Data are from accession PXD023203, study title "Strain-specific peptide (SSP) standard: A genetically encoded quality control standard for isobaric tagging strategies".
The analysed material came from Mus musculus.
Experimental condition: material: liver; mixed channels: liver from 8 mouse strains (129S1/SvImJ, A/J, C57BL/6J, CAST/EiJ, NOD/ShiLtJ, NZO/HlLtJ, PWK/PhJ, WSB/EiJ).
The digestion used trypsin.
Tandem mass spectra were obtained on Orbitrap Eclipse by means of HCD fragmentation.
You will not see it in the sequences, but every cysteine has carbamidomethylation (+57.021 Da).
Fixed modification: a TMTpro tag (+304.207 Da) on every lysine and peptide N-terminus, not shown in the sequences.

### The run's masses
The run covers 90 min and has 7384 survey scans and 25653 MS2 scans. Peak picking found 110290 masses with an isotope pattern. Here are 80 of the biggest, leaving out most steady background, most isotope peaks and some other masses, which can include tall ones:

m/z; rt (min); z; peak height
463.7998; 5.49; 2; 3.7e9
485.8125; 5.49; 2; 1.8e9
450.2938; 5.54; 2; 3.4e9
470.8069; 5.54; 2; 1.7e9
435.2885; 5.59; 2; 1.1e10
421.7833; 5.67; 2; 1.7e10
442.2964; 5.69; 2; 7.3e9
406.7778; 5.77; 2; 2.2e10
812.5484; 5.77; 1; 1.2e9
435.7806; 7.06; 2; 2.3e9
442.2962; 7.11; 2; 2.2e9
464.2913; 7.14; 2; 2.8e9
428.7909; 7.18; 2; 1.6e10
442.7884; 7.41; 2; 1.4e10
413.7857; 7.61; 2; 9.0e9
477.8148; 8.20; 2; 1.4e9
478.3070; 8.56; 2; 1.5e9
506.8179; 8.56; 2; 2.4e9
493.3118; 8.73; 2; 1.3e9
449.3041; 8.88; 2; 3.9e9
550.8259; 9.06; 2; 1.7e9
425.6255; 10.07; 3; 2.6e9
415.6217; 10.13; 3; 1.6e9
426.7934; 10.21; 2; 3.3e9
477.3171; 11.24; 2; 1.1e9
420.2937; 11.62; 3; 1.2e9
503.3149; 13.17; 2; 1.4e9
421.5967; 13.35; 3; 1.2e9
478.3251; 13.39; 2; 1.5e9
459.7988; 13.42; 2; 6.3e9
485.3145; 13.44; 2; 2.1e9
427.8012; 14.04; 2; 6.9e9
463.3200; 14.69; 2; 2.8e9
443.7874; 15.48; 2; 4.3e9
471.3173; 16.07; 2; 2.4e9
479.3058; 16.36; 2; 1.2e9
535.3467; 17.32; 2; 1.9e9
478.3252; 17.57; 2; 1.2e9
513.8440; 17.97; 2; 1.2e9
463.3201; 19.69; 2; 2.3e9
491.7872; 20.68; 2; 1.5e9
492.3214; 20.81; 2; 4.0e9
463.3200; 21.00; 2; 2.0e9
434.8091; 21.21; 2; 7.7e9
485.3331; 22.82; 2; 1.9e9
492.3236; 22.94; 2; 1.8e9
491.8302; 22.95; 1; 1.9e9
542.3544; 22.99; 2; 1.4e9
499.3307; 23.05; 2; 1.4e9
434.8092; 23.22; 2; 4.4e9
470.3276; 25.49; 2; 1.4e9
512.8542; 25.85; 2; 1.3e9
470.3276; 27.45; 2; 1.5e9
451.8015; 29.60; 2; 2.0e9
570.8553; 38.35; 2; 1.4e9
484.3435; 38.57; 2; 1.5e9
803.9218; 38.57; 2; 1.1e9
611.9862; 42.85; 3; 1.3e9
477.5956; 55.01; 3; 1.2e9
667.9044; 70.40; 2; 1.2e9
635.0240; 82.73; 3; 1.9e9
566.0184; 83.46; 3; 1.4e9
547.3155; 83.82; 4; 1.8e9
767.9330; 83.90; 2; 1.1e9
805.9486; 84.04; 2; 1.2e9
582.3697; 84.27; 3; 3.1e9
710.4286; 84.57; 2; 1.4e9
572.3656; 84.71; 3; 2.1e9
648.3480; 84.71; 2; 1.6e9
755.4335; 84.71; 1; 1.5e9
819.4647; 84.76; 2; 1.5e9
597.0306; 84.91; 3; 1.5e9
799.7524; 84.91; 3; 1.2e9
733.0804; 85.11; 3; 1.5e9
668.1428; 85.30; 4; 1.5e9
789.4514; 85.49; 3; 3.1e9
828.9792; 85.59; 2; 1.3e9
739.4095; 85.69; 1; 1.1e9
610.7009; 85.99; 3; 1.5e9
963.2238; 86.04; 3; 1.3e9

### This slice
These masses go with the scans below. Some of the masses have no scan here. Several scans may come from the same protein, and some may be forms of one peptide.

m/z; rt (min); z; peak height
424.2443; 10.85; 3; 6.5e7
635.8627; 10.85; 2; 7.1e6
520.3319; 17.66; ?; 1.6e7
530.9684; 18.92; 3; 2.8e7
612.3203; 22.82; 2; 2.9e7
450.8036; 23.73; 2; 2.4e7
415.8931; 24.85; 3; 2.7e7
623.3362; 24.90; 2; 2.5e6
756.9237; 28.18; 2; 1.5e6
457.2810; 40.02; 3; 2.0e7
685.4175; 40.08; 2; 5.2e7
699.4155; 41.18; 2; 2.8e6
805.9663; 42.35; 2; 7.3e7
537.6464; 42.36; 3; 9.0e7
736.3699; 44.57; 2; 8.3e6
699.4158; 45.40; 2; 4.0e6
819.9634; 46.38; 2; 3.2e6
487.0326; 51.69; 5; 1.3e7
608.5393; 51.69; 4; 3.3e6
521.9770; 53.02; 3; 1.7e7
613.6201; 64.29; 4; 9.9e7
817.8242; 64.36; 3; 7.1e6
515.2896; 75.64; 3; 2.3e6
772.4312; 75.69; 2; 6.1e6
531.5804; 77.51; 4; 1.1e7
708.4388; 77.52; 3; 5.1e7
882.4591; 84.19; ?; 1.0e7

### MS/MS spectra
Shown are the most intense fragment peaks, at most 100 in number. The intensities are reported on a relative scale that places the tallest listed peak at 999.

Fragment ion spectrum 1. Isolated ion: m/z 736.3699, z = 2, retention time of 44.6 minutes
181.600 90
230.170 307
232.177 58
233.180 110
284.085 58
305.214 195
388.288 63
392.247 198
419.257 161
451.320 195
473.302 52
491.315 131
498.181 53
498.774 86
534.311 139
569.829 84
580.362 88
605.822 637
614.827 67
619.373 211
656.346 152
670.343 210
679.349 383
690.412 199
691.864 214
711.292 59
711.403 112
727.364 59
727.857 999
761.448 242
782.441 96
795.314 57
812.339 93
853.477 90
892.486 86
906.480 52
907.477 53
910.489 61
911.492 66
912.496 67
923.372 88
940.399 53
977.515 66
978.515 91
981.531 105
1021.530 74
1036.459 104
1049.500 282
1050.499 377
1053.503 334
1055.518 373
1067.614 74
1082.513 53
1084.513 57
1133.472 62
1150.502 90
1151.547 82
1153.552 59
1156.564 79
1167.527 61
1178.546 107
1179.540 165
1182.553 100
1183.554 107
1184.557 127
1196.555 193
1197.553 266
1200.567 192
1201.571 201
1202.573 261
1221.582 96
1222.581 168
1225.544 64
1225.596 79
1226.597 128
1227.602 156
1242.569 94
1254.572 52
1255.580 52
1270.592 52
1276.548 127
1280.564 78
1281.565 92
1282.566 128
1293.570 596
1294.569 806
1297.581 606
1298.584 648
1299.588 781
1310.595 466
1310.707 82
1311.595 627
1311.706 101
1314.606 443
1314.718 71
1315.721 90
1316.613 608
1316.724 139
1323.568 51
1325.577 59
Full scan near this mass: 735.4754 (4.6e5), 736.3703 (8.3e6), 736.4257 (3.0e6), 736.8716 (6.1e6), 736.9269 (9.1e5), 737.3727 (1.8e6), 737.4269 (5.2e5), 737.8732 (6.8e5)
Candidate peptides: {"NLQTVNVDEN and a sodium ion in place of a proton (+21.982 Da), position not fixed by the fragments": "40%"}
Source protein: Large ribosomal subunit protein eL31 (Rpl31, P62900), if the peptide is right
Marked peaks: 284.085 is y2; 305.214 is whole tag; 419.257 is b1; 498.181 is y4; 711.292 is y6; 727.364 is precursor-H2O²⁺; 727.857 is precursor-NH3²⁺; 761.448 is b4; 795.314 is y7-NH3; 812.339 is y7; 923.372 is y8-NH3; 940.399 is y8; 1036.459 is y9-NH3

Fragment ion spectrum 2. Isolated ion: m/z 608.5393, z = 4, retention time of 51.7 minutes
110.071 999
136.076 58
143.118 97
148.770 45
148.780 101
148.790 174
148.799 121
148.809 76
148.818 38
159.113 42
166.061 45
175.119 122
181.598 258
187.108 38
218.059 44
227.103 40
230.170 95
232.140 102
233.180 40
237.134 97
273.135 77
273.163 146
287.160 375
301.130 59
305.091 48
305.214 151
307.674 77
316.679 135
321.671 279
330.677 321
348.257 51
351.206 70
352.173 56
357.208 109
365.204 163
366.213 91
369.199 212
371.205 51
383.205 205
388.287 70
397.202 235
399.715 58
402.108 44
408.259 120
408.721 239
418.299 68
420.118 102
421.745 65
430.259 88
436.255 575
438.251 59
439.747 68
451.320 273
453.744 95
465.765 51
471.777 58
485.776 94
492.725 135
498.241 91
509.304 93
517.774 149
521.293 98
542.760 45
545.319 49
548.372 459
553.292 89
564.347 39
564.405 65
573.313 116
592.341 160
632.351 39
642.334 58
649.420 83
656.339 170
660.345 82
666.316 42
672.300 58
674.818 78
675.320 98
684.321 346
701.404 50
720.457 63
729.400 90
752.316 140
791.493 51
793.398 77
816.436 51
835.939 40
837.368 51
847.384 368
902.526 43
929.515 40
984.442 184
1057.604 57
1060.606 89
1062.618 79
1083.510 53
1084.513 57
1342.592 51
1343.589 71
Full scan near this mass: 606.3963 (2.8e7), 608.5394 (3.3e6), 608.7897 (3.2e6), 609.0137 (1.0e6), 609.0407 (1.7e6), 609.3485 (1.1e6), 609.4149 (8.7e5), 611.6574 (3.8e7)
Candidate peptides: {"MHSVGICGSDVHYWEHGR": "99%"}
Source protein: Sorbitol dehydrogenase (Sord, Q64442)
Marked peaks: 110.071 is Imm-H; 136.076 is Imm-Y; 159.113 is int. SV-CO; 175.119 is y1; 187.108 is int. SV; 218.059 is int. CG; 232.140 is y2; 237.134 is int. VH; 273.135 is int. HY-CO; 287.160 is b2²⁺; 301.130 is int. HY; 305.091 is int. CGS; 305.214 is whole tag; 321.671 is b3-H2O²⁺; 330.677 is b3²⁺; 352.173 is y3-NH3; 369.199 is y3; 371.205 is b4-H2O²⁺; 399.715 is b5-H2O²⁺; 408.259 is a1; 408.721 is b5²⁺; 420.118 is int. CGSD; 436.255 is b1; 492.725 is y7²⁺; 498.241 is y4; 545.319 is a2; 573.313 is b2; 632.351 is a3; 642.334 is b3-H2O; 660.345 is b3; 666.316 is y5-H2O; 674.818 is b10²⁺; 675.320 is b10²⁺ 13C; 684.321 is y5; 816.436 is b5; 847.384 is y6; 929.515 is b6; 984.442 is y7; 1083.510 is y8; 1084.513 is y8 13C; 1342.592 is y11; 1343.589 is y11 13C
Apparently also in the isolation window: FGM[Oxidation]HLQAATPK, 3+, precursor 609.01. Ions: 451.320 is y1; 509.304 is b2; 548.372 is y2; 649.420 is y3; 656.339 is b3; 720.457 is y4; 791.493 is y5; 793.398 is b4

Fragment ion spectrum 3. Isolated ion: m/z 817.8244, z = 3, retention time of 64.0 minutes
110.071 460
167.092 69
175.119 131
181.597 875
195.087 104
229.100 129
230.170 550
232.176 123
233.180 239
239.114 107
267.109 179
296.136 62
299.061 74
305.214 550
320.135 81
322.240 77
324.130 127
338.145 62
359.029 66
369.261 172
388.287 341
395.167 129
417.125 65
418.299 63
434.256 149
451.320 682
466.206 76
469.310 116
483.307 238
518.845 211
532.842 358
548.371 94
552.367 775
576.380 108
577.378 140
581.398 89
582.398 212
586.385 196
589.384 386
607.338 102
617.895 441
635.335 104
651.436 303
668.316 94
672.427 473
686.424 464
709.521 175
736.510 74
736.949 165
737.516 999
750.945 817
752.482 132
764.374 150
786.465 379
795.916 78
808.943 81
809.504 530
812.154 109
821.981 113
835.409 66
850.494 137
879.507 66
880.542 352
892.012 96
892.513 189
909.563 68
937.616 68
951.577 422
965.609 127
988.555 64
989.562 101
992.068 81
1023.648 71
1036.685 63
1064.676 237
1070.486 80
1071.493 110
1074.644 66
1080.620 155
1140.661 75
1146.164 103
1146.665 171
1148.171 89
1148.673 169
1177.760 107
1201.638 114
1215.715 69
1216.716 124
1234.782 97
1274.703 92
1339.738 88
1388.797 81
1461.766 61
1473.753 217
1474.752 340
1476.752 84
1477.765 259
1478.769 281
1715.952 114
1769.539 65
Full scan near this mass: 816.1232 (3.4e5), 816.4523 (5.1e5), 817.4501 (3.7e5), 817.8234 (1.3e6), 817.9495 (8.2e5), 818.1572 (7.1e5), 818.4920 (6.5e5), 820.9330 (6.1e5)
Candidate peptides: {"KPMVLGHEAAGTVTK": "99%"}
Source protein: Sorbitol dehydrogenase (Sord, Q64442)
Marked peaks: 110.071 is Imm-H; 167.092 is int. GH-CO; 195.087 is int. GH; 229.100 is int. PM; 239.114 is int. HE-CO; 267.109 is int. HE; 305.214 is whole tag; 320.135 is int. HEA-H2O; 324.130 is int. GHE; 338.145 is int. HEA; 369.261 is b1²⁺; 395.167 is int. GHEA; 451.320 is y1; 483.307 is b3²⁺; 532.842 is b4²⁺; 552.367 is y2; 589.384 is b5²⁺; 617.895 is b6²⁺; 635.335 is int. PMVLGH; 651.436 is y3; 686.424 is b7²⁺; 709.521 is a1; 737.516 is b1; 750.945 is b8²⁺; 752.482 is y4; 786.465 is b9²⁺; 809.504 is y5; 812.154 is precursor-NH3³⁺; 821.981 is b10²⁺; 850.494 is b11²⁺; 880.542 is y6; 892.012 is b12-H2O²⁺; 892.513 is b12-H2O²⁺ 13C; 937.616 is a3; 951.577 is y7; 965.609 is b3; 992.068 is b14-H2O²⁺; 1036.685 is a4; 1064.676 is b4; 1080.620 is y8; 1177.760 is b5; 1234.782 is b6; 1274.703 is y10

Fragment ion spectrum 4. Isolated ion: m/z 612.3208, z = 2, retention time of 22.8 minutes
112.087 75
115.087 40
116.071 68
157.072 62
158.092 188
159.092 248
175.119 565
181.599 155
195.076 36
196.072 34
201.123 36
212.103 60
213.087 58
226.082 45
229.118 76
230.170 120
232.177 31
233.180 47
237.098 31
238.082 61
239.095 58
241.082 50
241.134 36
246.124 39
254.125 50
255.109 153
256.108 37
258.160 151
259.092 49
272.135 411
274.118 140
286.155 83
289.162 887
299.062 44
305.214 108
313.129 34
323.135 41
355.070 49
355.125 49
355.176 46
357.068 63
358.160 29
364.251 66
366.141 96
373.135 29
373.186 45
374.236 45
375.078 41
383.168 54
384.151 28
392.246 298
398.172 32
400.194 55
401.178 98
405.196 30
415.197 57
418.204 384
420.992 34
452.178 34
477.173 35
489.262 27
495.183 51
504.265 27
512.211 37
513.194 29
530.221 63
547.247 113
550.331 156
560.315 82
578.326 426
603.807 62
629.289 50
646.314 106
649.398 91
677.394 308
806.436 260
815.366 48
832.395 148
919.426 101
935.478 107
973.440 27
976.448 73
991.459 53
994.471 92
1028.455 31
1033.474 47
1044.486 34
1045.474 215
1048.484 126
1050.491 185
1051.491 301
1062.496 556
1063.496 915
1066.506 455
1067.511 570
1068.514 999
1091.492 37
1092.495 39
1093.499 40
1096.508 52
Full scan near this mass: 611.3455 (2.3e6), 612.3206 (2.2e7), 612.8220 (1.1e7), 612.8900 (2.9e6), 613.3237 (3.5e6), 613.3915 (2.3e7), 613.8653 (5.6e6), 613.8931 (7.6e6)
Candidate peptides: {"SWVEENR": "99%"}
Source protein: 3-hydroxyanthranilate 3,4-dioxygenase (Haao, Q78JT3)
Marked peaks: 112.087 is Imm-R-NH3; 158.092 is y1-NH3; 159.092 is Imm-W; 175.119 is y1; 272.135 is y2-NH3; 289.162 is y2; 305.214 is whole tag; 355.125 is int. EEN-H2O; 358.160 is int. VEE; 364.251 is a1; 373.135 is int. EEN; 392.246 is b1; 400.194 is y3-H2O; 401.178 is y3-NH3; 415.197 is int. WVE; 418.204 is y3; 530.221 is y4-NH3; 547.247 is y4; 550.331 is a2; 560.315 is b2-H2O; 578.326 is b2; 603.807 is precursor-NH3²⁺; 629.289 is y5-NH3; 646.314 is y5; 649.398 is a3; 677.394 is b3; 806.436 is b4; 815.366 is y6-NH3; 832.395 is y6; 935.478 is b5

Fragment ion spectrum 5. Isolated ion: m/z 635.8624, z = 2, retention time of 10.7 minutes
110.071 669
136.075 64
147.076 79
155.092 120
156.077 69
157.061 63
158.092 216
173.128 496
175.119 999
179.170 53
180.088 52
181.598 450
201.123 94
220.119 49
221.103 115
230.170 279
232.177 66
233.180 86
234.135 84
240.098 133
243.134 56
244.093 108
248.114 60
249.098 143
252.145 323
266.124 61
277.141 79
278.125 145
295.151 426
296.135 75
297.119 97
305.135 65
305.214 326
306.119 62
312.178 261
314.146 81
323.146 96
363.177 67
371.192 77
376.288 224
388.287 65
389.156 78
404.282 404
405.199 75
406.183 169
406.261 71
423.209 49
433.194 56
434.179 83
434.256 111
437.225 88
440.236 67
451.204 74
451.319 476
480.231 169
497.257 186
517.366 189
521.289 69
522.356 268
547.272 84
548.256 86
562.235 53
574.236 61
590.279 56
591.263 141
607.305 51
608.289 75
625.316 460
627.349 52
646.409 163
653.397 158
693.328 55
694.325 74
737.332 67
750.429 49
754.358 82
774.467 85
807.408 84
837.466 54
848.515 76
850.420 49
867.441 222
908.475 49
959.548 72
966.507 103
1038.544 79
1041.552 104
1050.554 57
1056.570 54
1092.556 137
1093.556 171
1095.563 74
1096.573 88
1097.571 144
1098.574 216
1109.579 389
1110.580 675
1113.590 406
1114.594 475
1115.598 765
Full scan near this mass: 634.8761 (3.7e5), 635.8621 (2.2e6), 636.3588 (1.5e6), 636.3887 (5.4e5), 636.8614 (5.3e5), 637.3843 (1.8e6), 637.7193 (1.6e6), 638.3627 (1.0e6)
Candidate peptides: {"VLEQGQHR": "99%"}
Source protein: 3-hydroxyanthranilate 3,4-dioxygenase (Haao, Q78JT3)
Marked peaks: 110.071 is Imm-H; 158.092 is y1-NH3; 175.119 is y1; 295.151 is y2-NH3; 305.214 is whole tag; 312.178 is y2; 314.146 is int. QGQ; 323.146 is int. GQH; 371.192 is int. LEQ; 376.288 is a1; 404.282 is b1; 423.209 is y3-NH3; 440.236 is y3; 451.204 is int. QGQH; 480.231 is y4-NH3; 497.257 is y4; 517.366 is b2; 608.289 is y5-NH3; 625.316 is y5; 627.349 is precursor-NH3²⁺; 646.409 is b3; 737.332 is y6-NH3; 754.358 is y6; 774.467 is b4; 850.420 is y7-NH3; 867.441 is y7; 959.548 is b6

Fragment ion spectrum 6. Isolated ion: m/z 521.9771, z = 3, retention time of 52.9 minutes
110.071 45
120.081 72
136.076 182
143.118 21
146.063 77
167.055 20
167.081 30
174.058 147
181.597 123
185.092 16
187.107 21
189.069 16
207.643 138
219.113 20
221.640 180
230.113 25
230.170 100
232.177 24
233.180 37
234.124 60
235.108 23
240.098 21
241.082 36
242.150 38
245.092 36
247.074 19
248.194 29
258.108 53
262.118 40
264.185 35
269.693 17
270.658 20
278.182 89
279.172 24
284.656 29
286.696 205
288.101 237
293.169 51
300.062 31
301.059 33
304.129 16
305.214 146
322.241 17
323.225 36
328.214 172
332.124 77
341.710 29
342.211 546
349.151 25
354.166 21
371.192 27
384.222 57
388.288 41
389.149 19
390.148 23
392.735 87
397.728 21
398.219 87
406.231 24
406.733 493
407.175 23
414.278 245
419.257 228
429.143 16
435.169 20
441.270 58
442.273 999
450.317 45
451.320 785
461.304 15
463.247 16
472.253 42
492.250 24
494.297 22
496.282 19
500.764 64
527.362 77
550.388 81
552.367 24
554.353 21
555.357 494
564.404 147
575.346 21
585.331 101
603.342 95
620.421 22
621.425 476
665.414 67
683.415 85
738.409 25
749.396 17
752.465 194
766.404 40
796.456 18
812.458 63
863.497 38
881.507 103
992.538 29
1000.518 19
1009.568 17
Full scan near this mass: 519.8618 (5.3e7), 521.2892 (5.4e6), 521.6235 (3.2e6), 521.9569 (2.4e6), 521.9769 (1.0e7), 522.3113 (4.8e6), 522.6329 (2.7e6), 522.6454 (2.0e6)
Candidate peptides: {"HLQEMGLK": "99%"}
Source protein: Alanine--glyoxylate aminotransferase (Agxt, O35423)
Marked peaks: 110.071 is Imm-H; 189.069 is int. MG; 221.640 is b1²⁺; 230.113 is int. QE-CO; 240.098 is int. QE-H2O; 242.150 is int. LQ; 258.108 is int. QE; 278.182 is b2²⁺; 305.214 is whole tag; 342.211 is b3²⁺; 371.192 is int. LQE; 389.149 is int. QEM; 397.728 is b4-H2O²⁺; 398.219 is b4-NH3²⁺; 406.733 is b4²⁺; 414.278 is a1; 442.273 is b1; 451.320 is y1; 463.247 is b5-H2O²⁺; 472.253 is b5²⁺; 492.250 is b6-NH3²⁺; 496.282 is y6-H2O²⁺; 500.764 is b6²⁺; 527.362 is a2; 555.357 is b2; 564.404 is y2; 621.425 is y3; 683.415 is b3; 752.465 is y4; 812.458 is b4; 863.497 is y5-H2O; 881.507 is y5; 992.538 is y6-NH3; 1000.518 is b6; 1009.568 is y6

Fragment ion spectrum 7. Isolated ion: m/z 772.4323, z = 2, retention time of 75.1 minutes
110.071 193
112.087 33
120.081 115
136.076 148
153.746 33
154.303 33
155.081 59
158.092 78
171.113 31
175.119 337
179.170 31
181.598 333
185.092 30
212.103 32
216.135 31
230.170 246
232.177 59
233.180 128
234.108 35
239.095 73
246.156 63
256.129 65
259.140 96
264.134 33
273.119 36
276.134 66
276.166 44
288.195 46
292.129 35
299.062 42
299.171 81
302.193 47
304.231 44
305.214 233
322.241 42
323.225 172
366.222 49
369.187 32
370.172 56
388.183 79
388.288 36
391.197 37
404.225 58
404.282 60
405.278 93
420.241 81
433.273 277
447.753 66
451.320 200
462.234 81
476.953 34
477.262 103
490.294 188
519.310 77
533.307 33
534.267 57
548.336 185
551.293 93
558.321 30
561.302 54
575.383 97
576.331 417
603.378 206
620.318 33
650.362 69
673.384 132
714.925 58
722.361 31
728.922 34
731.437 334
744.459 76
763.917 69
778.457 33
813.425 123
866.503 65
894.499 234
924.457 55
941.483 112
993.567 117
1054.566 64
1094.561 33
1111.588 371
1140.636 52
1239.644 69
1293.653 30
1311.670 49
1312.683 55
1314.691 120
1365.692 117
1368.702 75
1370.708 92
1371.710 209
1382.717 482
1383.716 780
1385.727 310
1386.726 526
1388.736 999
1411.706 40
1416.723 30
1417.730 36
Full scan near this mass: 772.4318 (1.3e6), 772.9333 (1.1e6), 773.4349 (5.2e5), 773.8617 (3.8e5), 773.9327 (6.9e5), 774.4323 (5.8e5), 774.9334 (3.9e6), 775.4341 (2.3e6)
Candidate peptides: {"QGIQYVFQTR": "99%"}
Source protein: Alanine--glyoxylate aminotransferase (Agxt, O35423)
Marked peaks: 112.087 is Imm-R-NH3; 120.081 is Imm-F; 136.076 is Imm-Y; 158.092 is y1-NH3; 175.119 is y1; 259.140 is y2-NH3; 276.166 is y2; 299.171 is int. GIQ; 305.214 is whole tag; 391.197 is int. QYV; 404.225 is y3; 405.278 is a1; 433.273 is b1; 462.234 is int. GIQY; 490.294 is b2; 534.267 is y4-NH3; 551.293 is y4; 575.383 is a3; 603.378 is b3; 650.362 is y5; 731.437 is b4; 763.917 is precursor-NH3²⁺; 813.425 is y6; 866.503 is a5; 894.499 is b5; 924.457 is y7-NH3; 941.483 is y7; 993.567 is b6; 1054.566 is y8; 1094.561 is y9-NH3; 1111.588 is y9; 1140.636 is b7

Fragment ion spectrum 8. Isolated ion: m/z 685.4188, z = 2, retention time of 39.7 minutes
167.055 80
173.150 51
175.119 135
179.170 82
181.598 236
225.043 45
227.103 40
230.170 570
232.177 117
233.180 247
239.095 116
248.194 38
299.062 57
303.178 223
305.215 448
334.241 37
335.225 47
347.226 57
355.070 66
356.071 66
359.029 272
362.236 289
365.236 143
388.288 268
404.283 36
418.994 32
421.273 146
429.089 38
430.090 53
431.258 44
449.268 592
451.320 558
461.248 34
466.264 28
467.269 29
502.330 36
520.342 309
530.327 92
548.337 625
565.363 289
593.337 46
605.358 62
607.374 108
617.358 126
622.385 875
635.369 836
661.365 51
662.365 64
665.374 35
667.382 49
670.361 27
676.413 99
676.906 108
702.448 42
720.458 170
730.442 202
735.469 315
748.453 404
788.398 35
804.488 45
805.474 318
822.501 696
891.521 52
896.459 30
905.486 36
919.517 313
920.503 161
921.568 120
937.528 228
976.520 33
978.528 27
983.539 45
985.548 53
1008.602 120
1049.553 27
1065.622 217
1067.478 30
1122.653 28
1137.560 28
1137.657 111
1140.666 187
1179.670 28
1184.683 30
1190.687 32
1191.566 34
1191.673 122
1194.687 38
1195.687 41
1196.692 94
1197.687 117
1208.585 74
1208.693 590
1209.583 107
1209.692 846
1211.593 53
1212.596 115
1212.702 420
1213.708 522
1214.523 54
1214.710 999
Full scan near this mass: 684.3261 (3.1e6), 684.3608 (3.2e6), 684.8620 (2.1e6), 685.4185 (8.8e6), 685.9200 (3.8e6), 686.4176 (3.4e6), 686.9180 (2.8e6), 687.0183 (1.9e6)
Candidate peptides: {"GSVSLGNK": "99%"}
Source protein: Sorbitol dehydrogenase (Sord, Q64442)
Marked peaks: 305.215 is whole tag; 334.241 is a1; 362.236 is b1; 421.273 is a2; 431.258 is b2-H2O; 449.268 is b2; 451.320 is y1; 520.342 is a3; 530.327 is b3-H2O; 548.337 is b3; 565.363 is y2; 605.358 is y3-NH3; 607.374 is a4; 617.358 is b4-H2O; 622.385 is y3; 635.369 is b4; 676.413 is precursor-H2O²⁺; 676.906 is precursor-NH3²⁺; 720.458 is a5; 730.442 is b5-H2O; 735.469 is y4; 748.453 is b5; 804.488 is y5-H2O; 805.474 is b6; 822.501 is y5; 891.521 is a7; 919.517 is b7; 921.568 is y6; 1008.602 is y7

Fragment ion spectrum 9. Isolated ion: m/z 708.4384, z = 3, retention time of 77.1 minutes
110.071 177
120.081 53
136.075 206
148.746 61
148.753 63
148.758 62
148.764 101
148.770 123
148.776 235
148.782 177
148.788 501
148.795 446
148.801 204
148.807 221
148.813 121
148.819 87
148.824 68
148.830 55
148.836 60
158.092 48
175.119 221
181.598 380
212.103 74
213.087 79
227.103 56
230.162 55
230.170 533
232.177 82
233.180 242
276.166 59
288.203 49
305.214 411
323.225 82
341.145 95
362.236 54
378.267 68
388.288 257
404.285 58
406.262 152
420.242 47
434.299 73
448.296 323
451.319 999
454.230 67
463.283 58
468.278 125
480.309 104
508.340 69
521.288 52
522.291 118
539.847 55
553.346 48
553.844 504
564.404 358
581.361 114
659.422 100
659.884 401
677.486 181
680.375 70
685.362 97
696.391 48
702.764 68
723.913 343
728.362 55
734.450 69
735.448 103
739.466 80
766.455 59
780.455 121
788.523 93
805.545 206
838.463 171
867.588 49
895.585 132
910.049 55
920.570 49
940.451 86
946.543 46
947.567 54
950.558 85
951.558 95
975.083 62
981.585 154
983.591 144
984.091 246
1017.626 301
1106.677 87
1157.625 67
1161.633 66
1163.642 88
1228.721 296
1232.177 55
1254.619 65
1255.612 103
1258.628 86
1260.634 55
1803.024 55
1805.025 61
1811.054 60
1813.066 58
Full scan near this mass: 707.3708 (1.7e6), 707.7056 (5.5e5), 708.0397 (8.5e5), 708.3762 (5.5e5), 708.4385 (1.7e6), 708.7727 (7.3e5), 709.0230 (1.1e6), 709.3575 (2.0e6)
Candidate peptides: {"TGKPNPDQLLK": "99%"}
Source protein: 3-hydroxyanthranilate 3,4-dioxygenase (Haao, Q78JT3)
Marked peaks: 305.214 is whole tag; 341.145 is int. PDQ; 378.267 is a1; 406.262 is b1; 448.296 is b3²⁺; 451.319 is y1; 454.230 is int. PDQL; 463.283 is b2; 553.844 is b5²⁺; 564.404 is y2; 659.884 is b7²⁺; 677.486 is y3; 702.764 is precursor-NH3³⁺; 723.913 is b8²⁺; 780.455 is b9²⁺; 788.523 is y4-NH3; 805.545 is y4; 867.588 is a3; 895.585 is b3; 920.570 is y5; 1017.626 is y6; 1106.677 is b5; 1228.721 is y8

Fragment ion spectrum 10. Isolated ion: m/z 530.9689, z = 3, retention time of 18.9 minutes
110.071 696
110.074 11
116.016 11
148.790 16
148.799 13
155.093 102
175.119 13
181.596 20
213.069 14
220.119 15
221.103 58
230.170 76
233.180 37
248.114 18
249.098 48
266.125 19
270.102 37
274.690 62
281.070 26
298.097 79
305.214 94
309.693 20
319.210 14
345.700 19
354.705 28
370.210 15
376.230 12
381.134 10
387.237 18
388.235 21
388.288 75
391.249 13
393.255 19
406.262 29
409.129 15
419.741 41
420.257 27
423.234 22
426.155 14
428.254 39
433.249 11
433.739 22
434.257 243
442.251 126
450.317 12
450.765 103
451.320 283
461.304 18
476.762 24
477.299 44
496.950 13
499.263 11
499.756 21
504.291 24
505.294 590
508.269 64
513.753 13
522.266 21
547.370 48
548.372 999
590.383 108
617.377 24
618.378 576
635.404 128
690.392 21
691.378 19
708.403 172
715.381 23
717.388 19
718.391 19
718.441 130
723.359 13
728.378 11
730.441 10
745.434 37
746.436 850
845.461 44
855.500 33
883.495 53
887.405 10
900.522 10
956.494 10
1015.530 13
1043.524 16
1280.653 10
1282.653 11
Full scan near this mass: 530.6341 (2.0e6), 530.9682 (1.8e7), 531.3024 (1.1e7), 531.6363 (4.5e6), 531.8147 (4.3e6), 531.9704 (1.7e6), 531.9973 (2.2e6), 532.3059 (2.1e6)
Candidate peptides: {"EALQHCPK": "99%"}
Source protein: Alanine--glyoxylate aminotransferase (Agxt, O35423)
Marked peaks: 110.071 is Imm-H; 266.125 is int. QH; 270.102 is int. HC-CO; 274.690 is y2²⁺; 298.097 is int. HC; 305.214 is whole tag; 354.705 is y3²⁺; 406.262 is a1; 423.234 is y4²⁺; 426.155 is int. QHC; 433.249 is b5-H2O²⁺; 433.739 is b5-NH3²⁺; 434.257 is b1; 442.251 is b5²⁺; 451.320 is y1; 477.299 is a2; 505.294 is b2; 513.753 is b6-NH3²⁺; 522.266 is b6²⁺; 548.372 is y2; 590.383 is a3; 618.378 is b3; 690.392 is y3-H2O; 691.378 is y3-NH3; 708.403 is y3; 718.441 is a4; 746.436 is b4; 845.461 is y4; 855.500 is a5; 883.495 is b5; 956.494 is y5-NH3; 1015.530 is a6; 1043.524 is b6

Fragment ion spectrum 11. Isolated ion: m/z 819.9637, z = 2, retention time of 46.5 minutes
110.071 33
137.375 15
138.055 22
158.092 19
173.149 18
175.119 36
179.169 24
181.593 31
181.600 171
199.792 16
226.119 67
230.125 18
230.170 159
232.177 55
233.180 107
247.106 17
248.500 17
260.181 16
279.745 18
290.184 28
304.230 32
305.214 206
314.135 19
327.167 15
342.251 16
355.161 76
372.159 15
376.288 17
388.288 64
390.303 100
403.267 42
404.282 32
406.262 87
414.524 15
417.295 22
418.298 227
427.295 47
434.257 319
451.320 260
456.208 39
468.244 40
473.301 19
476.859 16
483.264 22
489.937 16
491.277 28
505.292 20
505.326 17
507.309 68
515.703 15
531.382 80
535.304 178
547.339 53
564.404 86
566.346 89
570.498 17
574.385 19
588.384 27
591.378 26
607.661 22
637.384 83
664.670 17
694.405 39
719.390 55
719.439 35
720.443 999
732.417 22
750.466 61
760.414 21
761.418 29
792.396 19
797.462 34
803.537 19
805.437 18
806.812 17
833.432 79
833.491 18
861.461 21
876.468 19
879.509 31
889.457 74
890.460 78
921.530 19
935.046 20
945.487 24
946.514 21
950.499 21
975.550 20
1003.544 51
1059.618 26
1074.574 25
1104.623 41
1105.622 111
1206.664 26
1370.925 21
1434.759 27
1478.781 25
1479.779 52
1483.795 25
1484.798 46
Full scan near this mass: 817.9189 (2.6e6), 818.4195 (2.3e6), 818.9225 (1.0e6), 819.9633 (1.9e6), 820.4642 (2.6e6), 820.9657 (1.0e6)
Candidate peptides: {"ETPQEIAS[Formyl]K": "90%"}
Source protein: Sorbitol dehydrogenase (Sord, Q64442)
Marked peaks: 305.214 is whole tag; 327.167 is int. TPQ; 355.161 is int. PQE; 406.262 is a1; 434.257 is b1; 451.320 is y1; 456.208 is int. TPQE; 468.244 is int. PQEI; 507.309 is a2; 535.304 is b2; 566.346 is y2; 637.384 is y3; 732.417 is a4; 750.466 is y4; 760.414 is b4; 861.461 is a5; 879.509 is y5; 889.457 is b5; 890.460 is b5 13C; 1104.623 is y7

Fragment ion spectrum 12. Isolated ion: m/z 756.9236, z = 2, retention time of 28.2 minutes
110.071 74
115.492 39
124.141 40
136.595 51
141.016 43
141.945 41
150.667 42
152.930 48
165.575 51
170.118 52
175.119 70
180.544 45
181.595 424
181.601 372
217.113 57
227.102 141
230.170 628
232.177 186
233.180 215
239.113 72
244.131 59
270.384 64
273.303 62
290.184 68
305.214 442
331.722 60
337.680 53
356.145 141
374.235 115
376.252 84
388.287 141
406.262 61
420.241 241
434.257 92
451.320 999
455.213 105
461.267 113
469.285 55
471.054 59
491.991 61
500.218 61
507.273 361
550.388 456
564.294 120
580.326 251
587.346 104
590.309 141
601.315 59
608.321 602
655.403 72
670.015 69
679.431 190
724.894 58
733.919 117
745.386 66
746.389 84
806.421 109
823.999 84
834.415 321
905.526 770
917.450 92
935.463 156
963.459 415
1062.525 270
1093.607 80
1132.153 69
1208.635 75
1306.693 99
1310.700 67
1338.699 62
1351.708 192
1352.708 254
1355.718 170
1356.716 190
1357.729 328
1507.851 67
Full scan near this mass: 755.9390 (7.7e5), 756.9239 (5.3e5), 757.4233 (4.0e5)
Candidate peptides: {"S[Formyl]STPEEVK": "90%"}
Source protein: Cofilin-1 (Cfl1, P18760)
Marked peaks: 227.102 is int. PE; 305.214 is whole tag; 356.145 is int. PEE; 420.241 is b1; 451.320 is y1; 455.213 is int. PEEV; 507.273 is b2; 550.388 is y2; 580.326 is a3; 590.309 is b3-H2O; 608.321 is b3; 679.431 is y3; 806.421 is a5; 834.415 is b5; 905.526 is y5; 935.463 is a6; 963.459 is b6; 1062.525 is b7; 1093.607 is y7

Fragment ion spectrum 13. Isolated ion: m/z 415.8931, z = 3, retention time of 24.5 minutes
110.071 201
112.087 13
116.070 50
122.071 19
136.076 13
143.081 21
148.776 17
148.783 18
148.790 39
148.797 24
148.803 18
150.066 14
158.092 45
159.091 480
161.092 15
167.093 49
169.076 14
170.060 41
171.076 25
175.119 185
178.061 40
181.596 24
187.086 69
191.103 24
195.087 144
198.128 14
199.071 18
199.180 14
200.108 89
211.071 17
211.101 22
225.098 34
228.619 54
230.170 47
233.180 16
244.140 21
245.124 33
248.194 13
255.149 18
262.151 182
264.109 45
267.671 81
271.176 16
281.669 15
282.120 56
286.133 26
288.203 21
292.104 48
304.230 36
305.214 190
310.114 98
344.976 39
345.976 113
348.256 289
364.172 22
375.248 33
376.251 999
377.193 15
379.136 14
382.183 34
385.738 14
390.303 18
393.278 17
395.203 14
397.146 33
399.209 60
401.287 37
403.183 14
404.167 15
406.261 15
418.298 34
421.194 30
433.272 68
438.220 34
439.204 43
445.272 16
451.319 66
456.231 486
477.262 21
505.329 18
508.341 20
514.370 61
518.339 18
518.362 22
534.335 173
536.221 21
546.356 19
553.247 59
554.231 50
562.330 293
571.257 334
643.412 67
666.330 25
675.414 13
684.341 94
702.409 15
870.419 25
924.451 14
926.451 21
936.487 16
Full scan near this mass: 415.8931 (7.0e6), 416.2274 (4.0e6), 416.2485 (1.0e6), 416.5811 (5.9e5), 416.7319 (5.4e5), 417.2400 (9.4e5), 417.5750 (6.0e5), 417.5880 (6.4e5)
Candidate peptides: {"AWLDGHSR": "99%"}
Source protein: 3-hydroxyanthranilate 3,4-dioxygenase (Haao, Q78JT3)
Marked peaks: 110.071 is Imm-H; 112.087 is Imm-R-NH3; 158.092 is y1-NH3; 159.091 is Imm-W; 167.093 is int. GH-CO; 175.119 is y1; 191.103 is y3-H2O²⁺; 195.087 is int. GH; 200.108 is y3²⁺; 225.098 is int. HS; 228.619 is y4²⁺; 244.140 is y2-H2O; 245.124 is y2-NH3; 262.151 is y2; 264.109 is int. GHS-H2O; 282.120 is int. GHS; 286.133 is y5²⁺; 305.214 is whole tag; 310.114 is int. DGH; 348.256 is a1; 376.251 is b1; 382.183 is y3-NH3; 397.146 is int. DGHS; 399.209 is y3; 438.220 is y4-H2O; 439.204 is y4-NH3; 456.231 is y4; 534.335 is a2; 553.247 is y5-H2O; 554.231 is y5-NH3; 562.330 is b2; 571.257 is y5; 666.330 is y6-H2O; 675.414 is b3; 684.341 is y6; 870.419 is y7

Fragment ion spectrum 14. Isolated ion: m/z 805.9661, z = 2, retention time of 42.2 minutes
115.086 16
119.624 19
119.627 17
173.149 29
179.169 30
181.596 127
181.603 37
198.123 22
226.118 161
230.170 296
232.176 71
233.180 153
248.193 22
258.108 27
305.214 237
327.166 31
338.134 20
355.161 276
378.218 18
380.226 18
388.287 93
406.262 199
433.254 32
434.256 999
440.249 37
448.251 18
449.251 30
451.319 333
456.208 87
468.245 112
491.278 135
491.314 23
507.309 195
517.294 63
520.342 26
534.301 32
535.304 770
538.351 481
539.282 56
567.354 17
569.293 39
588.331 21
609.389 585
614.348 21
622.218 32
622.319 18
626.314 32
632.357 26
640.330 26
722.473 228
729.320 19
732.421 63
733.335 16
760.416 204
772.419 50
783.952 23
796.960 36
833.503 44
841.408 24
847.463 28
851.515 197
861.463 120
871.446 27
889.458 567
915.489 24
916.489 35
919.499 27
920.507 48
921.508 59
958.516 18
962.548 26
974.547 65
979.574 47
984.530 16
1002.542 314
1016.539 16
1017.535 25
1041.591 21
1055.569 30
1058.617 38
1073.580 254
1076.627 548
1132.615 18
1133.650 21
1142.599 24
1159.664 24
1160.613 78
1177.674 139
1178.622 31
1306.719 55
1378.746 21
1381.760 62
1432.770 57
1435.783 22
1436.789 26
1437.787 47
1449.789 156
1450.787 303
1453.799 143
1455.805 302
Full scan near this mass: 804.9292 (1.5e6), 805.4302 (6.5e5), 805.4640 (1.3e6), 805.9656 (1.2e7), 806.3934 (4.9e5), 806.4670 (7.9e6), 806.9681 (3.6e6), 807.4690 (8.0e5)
Against scan 11, the neutral mass is about 28.00 Da lighter. Recurring here: scan 11's b1, b2, b4, b5 and y1. Shifted by that mass: that scan's y2 to 538.351, y3 to 609.389, y4 to 722.473, y5 to 851.515, y7 to 1076.627.
Candidate peptides: {"ETPQEIASK": "99%"}
Source protein: Sorbitol dehydrogenase (Sord, Q64442)
Marked peaks: 198.123 is int. PQ-CO; 226.118 is int. PQ; 258.108 is int. QE; 305.214 is whole tag; 327.166 is int. TPQ; 355.161 is int. PQE; 406.262 is a1; 434.256 is b1; 451.319 is y1; 456.208 is int. TPQE; 468.245 is int. PQEI; 507.309 is a2; 517.294 is b2-H2O; 520.342 is y2-H2O; 535.304 is b2; 538.351 is y2; 539.282 is int. PQEIA; 609.389 is y3; 614.348 is b3-H2O; 626.314 is int. PQEIAS; 632.357 is b3; 722.473 is y4; 732.421 is a4; 760.416 is b4; 796.960 is precursor-H2O²⁺; 833.503 is y5-H2O; 851.515 is y5; 861.463 is a5; 871.446 is b5-H2O; 889.458 is b5; 962.548 is y6-NH3; 974.547 is a6; 979.574 is y6; 984.530 is b6-H2O; 1002.542 is b6; 1055.569 is b7-H2O; 1058.617 is y7-H2O; 1073.580 is b7; 1076.627 is y7; 1132.615 is a8; 1142.599 is b8-H2O; 1159.664 is y8-H2O; 1160.613 is b8; 1177.674 is y8

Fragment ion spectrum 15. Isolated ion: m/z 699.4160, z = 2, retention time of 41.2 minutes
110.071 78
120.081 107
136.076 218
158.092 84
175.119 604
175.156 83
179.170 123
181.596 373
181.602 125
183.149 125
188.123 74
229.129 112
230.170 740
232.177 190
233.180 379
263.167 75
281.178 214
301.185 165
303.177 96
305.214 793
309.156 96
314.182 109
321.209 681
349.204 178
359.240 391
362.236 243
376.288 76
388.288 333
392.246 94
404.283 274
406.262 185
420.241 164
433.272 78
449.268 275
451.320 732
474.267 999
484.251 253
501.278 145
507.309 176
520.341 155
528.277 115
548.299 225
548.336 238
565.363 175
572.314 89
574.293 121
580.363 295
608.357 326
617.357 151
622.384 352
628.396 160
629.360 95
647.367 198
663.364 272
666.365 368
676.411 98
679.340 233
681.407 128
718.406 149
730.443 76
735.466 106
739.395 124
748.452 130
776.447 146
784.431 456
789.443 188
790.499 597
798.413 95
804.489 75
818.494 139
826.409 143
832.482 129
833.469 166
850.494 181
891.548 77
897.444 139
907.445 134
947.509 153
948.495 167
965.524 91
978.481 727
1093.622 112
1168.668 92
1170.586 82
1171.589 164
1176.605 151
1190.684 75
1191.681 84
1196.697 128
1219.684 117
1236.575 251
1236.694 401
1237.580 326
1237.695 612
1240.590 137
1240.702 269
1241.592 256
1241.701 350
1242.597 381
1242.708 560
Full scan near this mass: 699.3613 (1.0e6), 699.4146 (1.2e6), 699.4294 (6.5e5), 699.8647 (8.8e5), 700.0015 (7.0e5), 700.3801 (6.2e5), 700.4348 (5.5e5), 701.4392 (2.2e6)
Candidate peptides: {"GSVS[Formyl]LGNK": "40%"}
Source protein: Sorbitol dehydrogenase (Sord, Q64442), if the peptide is right
Marked peaks: 305.214 is whole tag; 362.236 is b1; 449.268 is b2; 451.320 is y1; 520.341 is a3; 548.336 is b3; 565.363 is y2; 622.384 is y3; 663.364 is b4; 735.466 is y4; 748.452 is a5; 776.447 is b5; 832.482 is y5-H2O; 833.469 is b6; 850.494 is y5; 947.509 is b7

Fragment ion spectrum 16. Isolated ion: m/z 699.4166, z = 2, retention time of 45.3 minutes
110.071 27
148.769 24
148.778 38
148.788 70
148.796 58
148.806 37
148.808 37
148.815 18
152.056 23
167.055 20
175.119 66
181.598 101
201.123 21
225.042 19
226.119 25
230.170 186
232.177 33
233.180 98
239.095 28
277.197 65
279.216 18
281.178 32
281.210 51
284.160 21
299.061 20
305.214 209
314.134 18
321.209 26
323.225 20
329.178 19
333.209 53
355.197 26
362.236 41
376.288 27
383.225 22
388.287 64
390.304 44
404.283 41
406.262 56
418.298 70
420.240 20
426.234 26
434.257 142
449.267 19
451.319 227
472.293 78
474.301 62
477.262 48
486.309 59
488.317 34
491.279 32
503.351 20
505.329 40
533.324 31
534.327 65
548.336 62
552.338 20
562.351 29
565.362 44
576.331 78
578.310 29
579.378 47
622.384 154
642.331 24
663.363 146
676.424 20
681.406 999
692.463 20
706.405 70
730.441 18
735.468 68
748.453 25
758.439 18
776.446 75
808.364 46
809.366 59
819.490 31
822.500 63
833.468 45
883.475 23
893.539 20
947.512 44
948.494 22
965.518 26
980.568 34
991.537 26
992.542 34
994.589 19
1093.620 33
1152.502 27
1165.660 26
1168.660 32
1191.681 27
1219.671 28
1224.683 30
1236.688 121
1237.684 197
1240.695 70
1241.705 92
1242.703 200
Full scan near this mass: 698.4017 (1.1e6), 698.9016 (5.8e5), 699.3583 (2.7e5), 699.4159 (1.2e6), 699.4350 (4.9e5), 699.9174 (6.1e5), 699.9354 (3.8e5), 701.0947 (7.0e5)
Compared with scan 8, the neutral mass is about 28.00 Da heavier. Recurring here: scan 8's b1, y1, y2, y3, y4 and y5. Moved by the same mass: scan 8's b2 to 477.262, b3 to 576.331, b4 to 663.363, b5 to 776.446, b6 to 833.468.
Candidate peptides: {"GS[Formyl]VSLGNK": "90%"}
Source protein: Sorbitol dehydrogenase (Sord, Q64442)
Marked peaks: 305.214 is whole tag; 362.236 is b1; 449.267 is a2; 451.319 is y1; 477.262 is b2; 548.336 is a3; 565.362 is y2; 576.331 is b3; 622.384 is y3; 663.363 is b4; 735.468 is y4; 748.453 is a5; 758.439 is b5-H2O; 776.446 is b5; 822.500 is y5; 833.468 is b6; 947.512 is b7

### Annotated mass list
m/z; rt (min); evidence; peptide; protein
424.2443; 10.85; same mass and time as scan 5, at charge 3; VLEQGQHR; Haao
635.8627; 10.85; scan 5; VLEQGQHR; Haao
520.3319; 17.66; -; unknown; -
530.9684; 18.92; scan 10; EALQHCPK; Agxt
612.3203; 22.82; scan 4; SWVEENR; Haao
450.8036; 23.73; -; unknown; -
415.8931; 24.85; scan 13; AWLDGHSR; Haao
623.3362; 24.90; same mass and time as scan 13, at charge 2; AWLDGHSR; Haao
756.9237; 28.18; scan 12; S[Formyl]STPEEVK; Cfl1
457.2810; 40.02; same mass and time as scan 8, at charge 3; GSVSLGNK; Sord
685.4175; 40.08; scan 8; GSVSLGNK; Sord
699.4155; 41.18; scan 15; GSVS[Formyl]LGNK (only a guess); Sord, if the peptide is right
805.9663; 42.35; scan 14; ETPQEIASK; Sord
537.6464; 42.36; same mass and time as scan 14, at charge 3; ETPQEIASK; Sord
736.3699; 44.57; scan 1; NLQTVNVDEN, carrying a sodium ion in place of a proton (+21.982 Da) at an undetermined site (only a guess); Rpl31, if the peptide is right
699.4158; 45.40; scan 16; GS[Formyl]VSLGNK; Sord
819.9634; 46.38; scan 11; ETPQEIAS[Formyl]K; Sord
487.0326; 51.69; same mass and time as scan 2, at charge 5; MHSVGICGSDVHYWEHGR; Sord
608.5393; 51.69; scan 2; MHSVGICGSDVHYWEHGR; Sord
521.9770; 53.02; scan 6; HLQEMGLK; Agxt
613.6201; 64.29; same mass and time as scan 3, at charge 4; KPMVLGHEAAGTVTK; Sord
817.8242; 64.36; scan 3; KPMVLGHEAAGTVTK; Sord
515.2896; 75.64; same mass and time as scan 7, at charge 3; QGIQYVFQTR; Agxt
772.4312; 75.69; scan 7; QGIQYVFQTR; Agxt
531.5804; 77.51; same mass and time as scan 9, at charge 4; TGKPNPDQLLK; Haao
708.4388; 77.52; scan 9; TGKPNPDQLLK; Haao
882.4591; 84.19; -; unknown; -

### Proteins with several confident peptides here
- Scans 2, 3, 8, 11, 14 and 16: 4 peptides of Sorbitol dehydrogenase (Sord, Q64442). These scans cover residues 39-56, 64-78, 168-175 and 227-235 of its 357 residues. Scan 15 may belong here too.
- Scans 4, 5, 9 and 13: 4 peptides of 3-hydroxyanthranilate 3,4-dioxygenase (Haao, Q78JT3). These scans cover residues 9-15, 66-73, 156-166 and 185-192 of its 286 residues.
- Scans 6, 7 and 10: 3 peptides of Alanine--glyoxylate aminotransferase (Agxt, O35423). These scans cover residues 84-93, 323-330 and 404-411 of its 414 residues.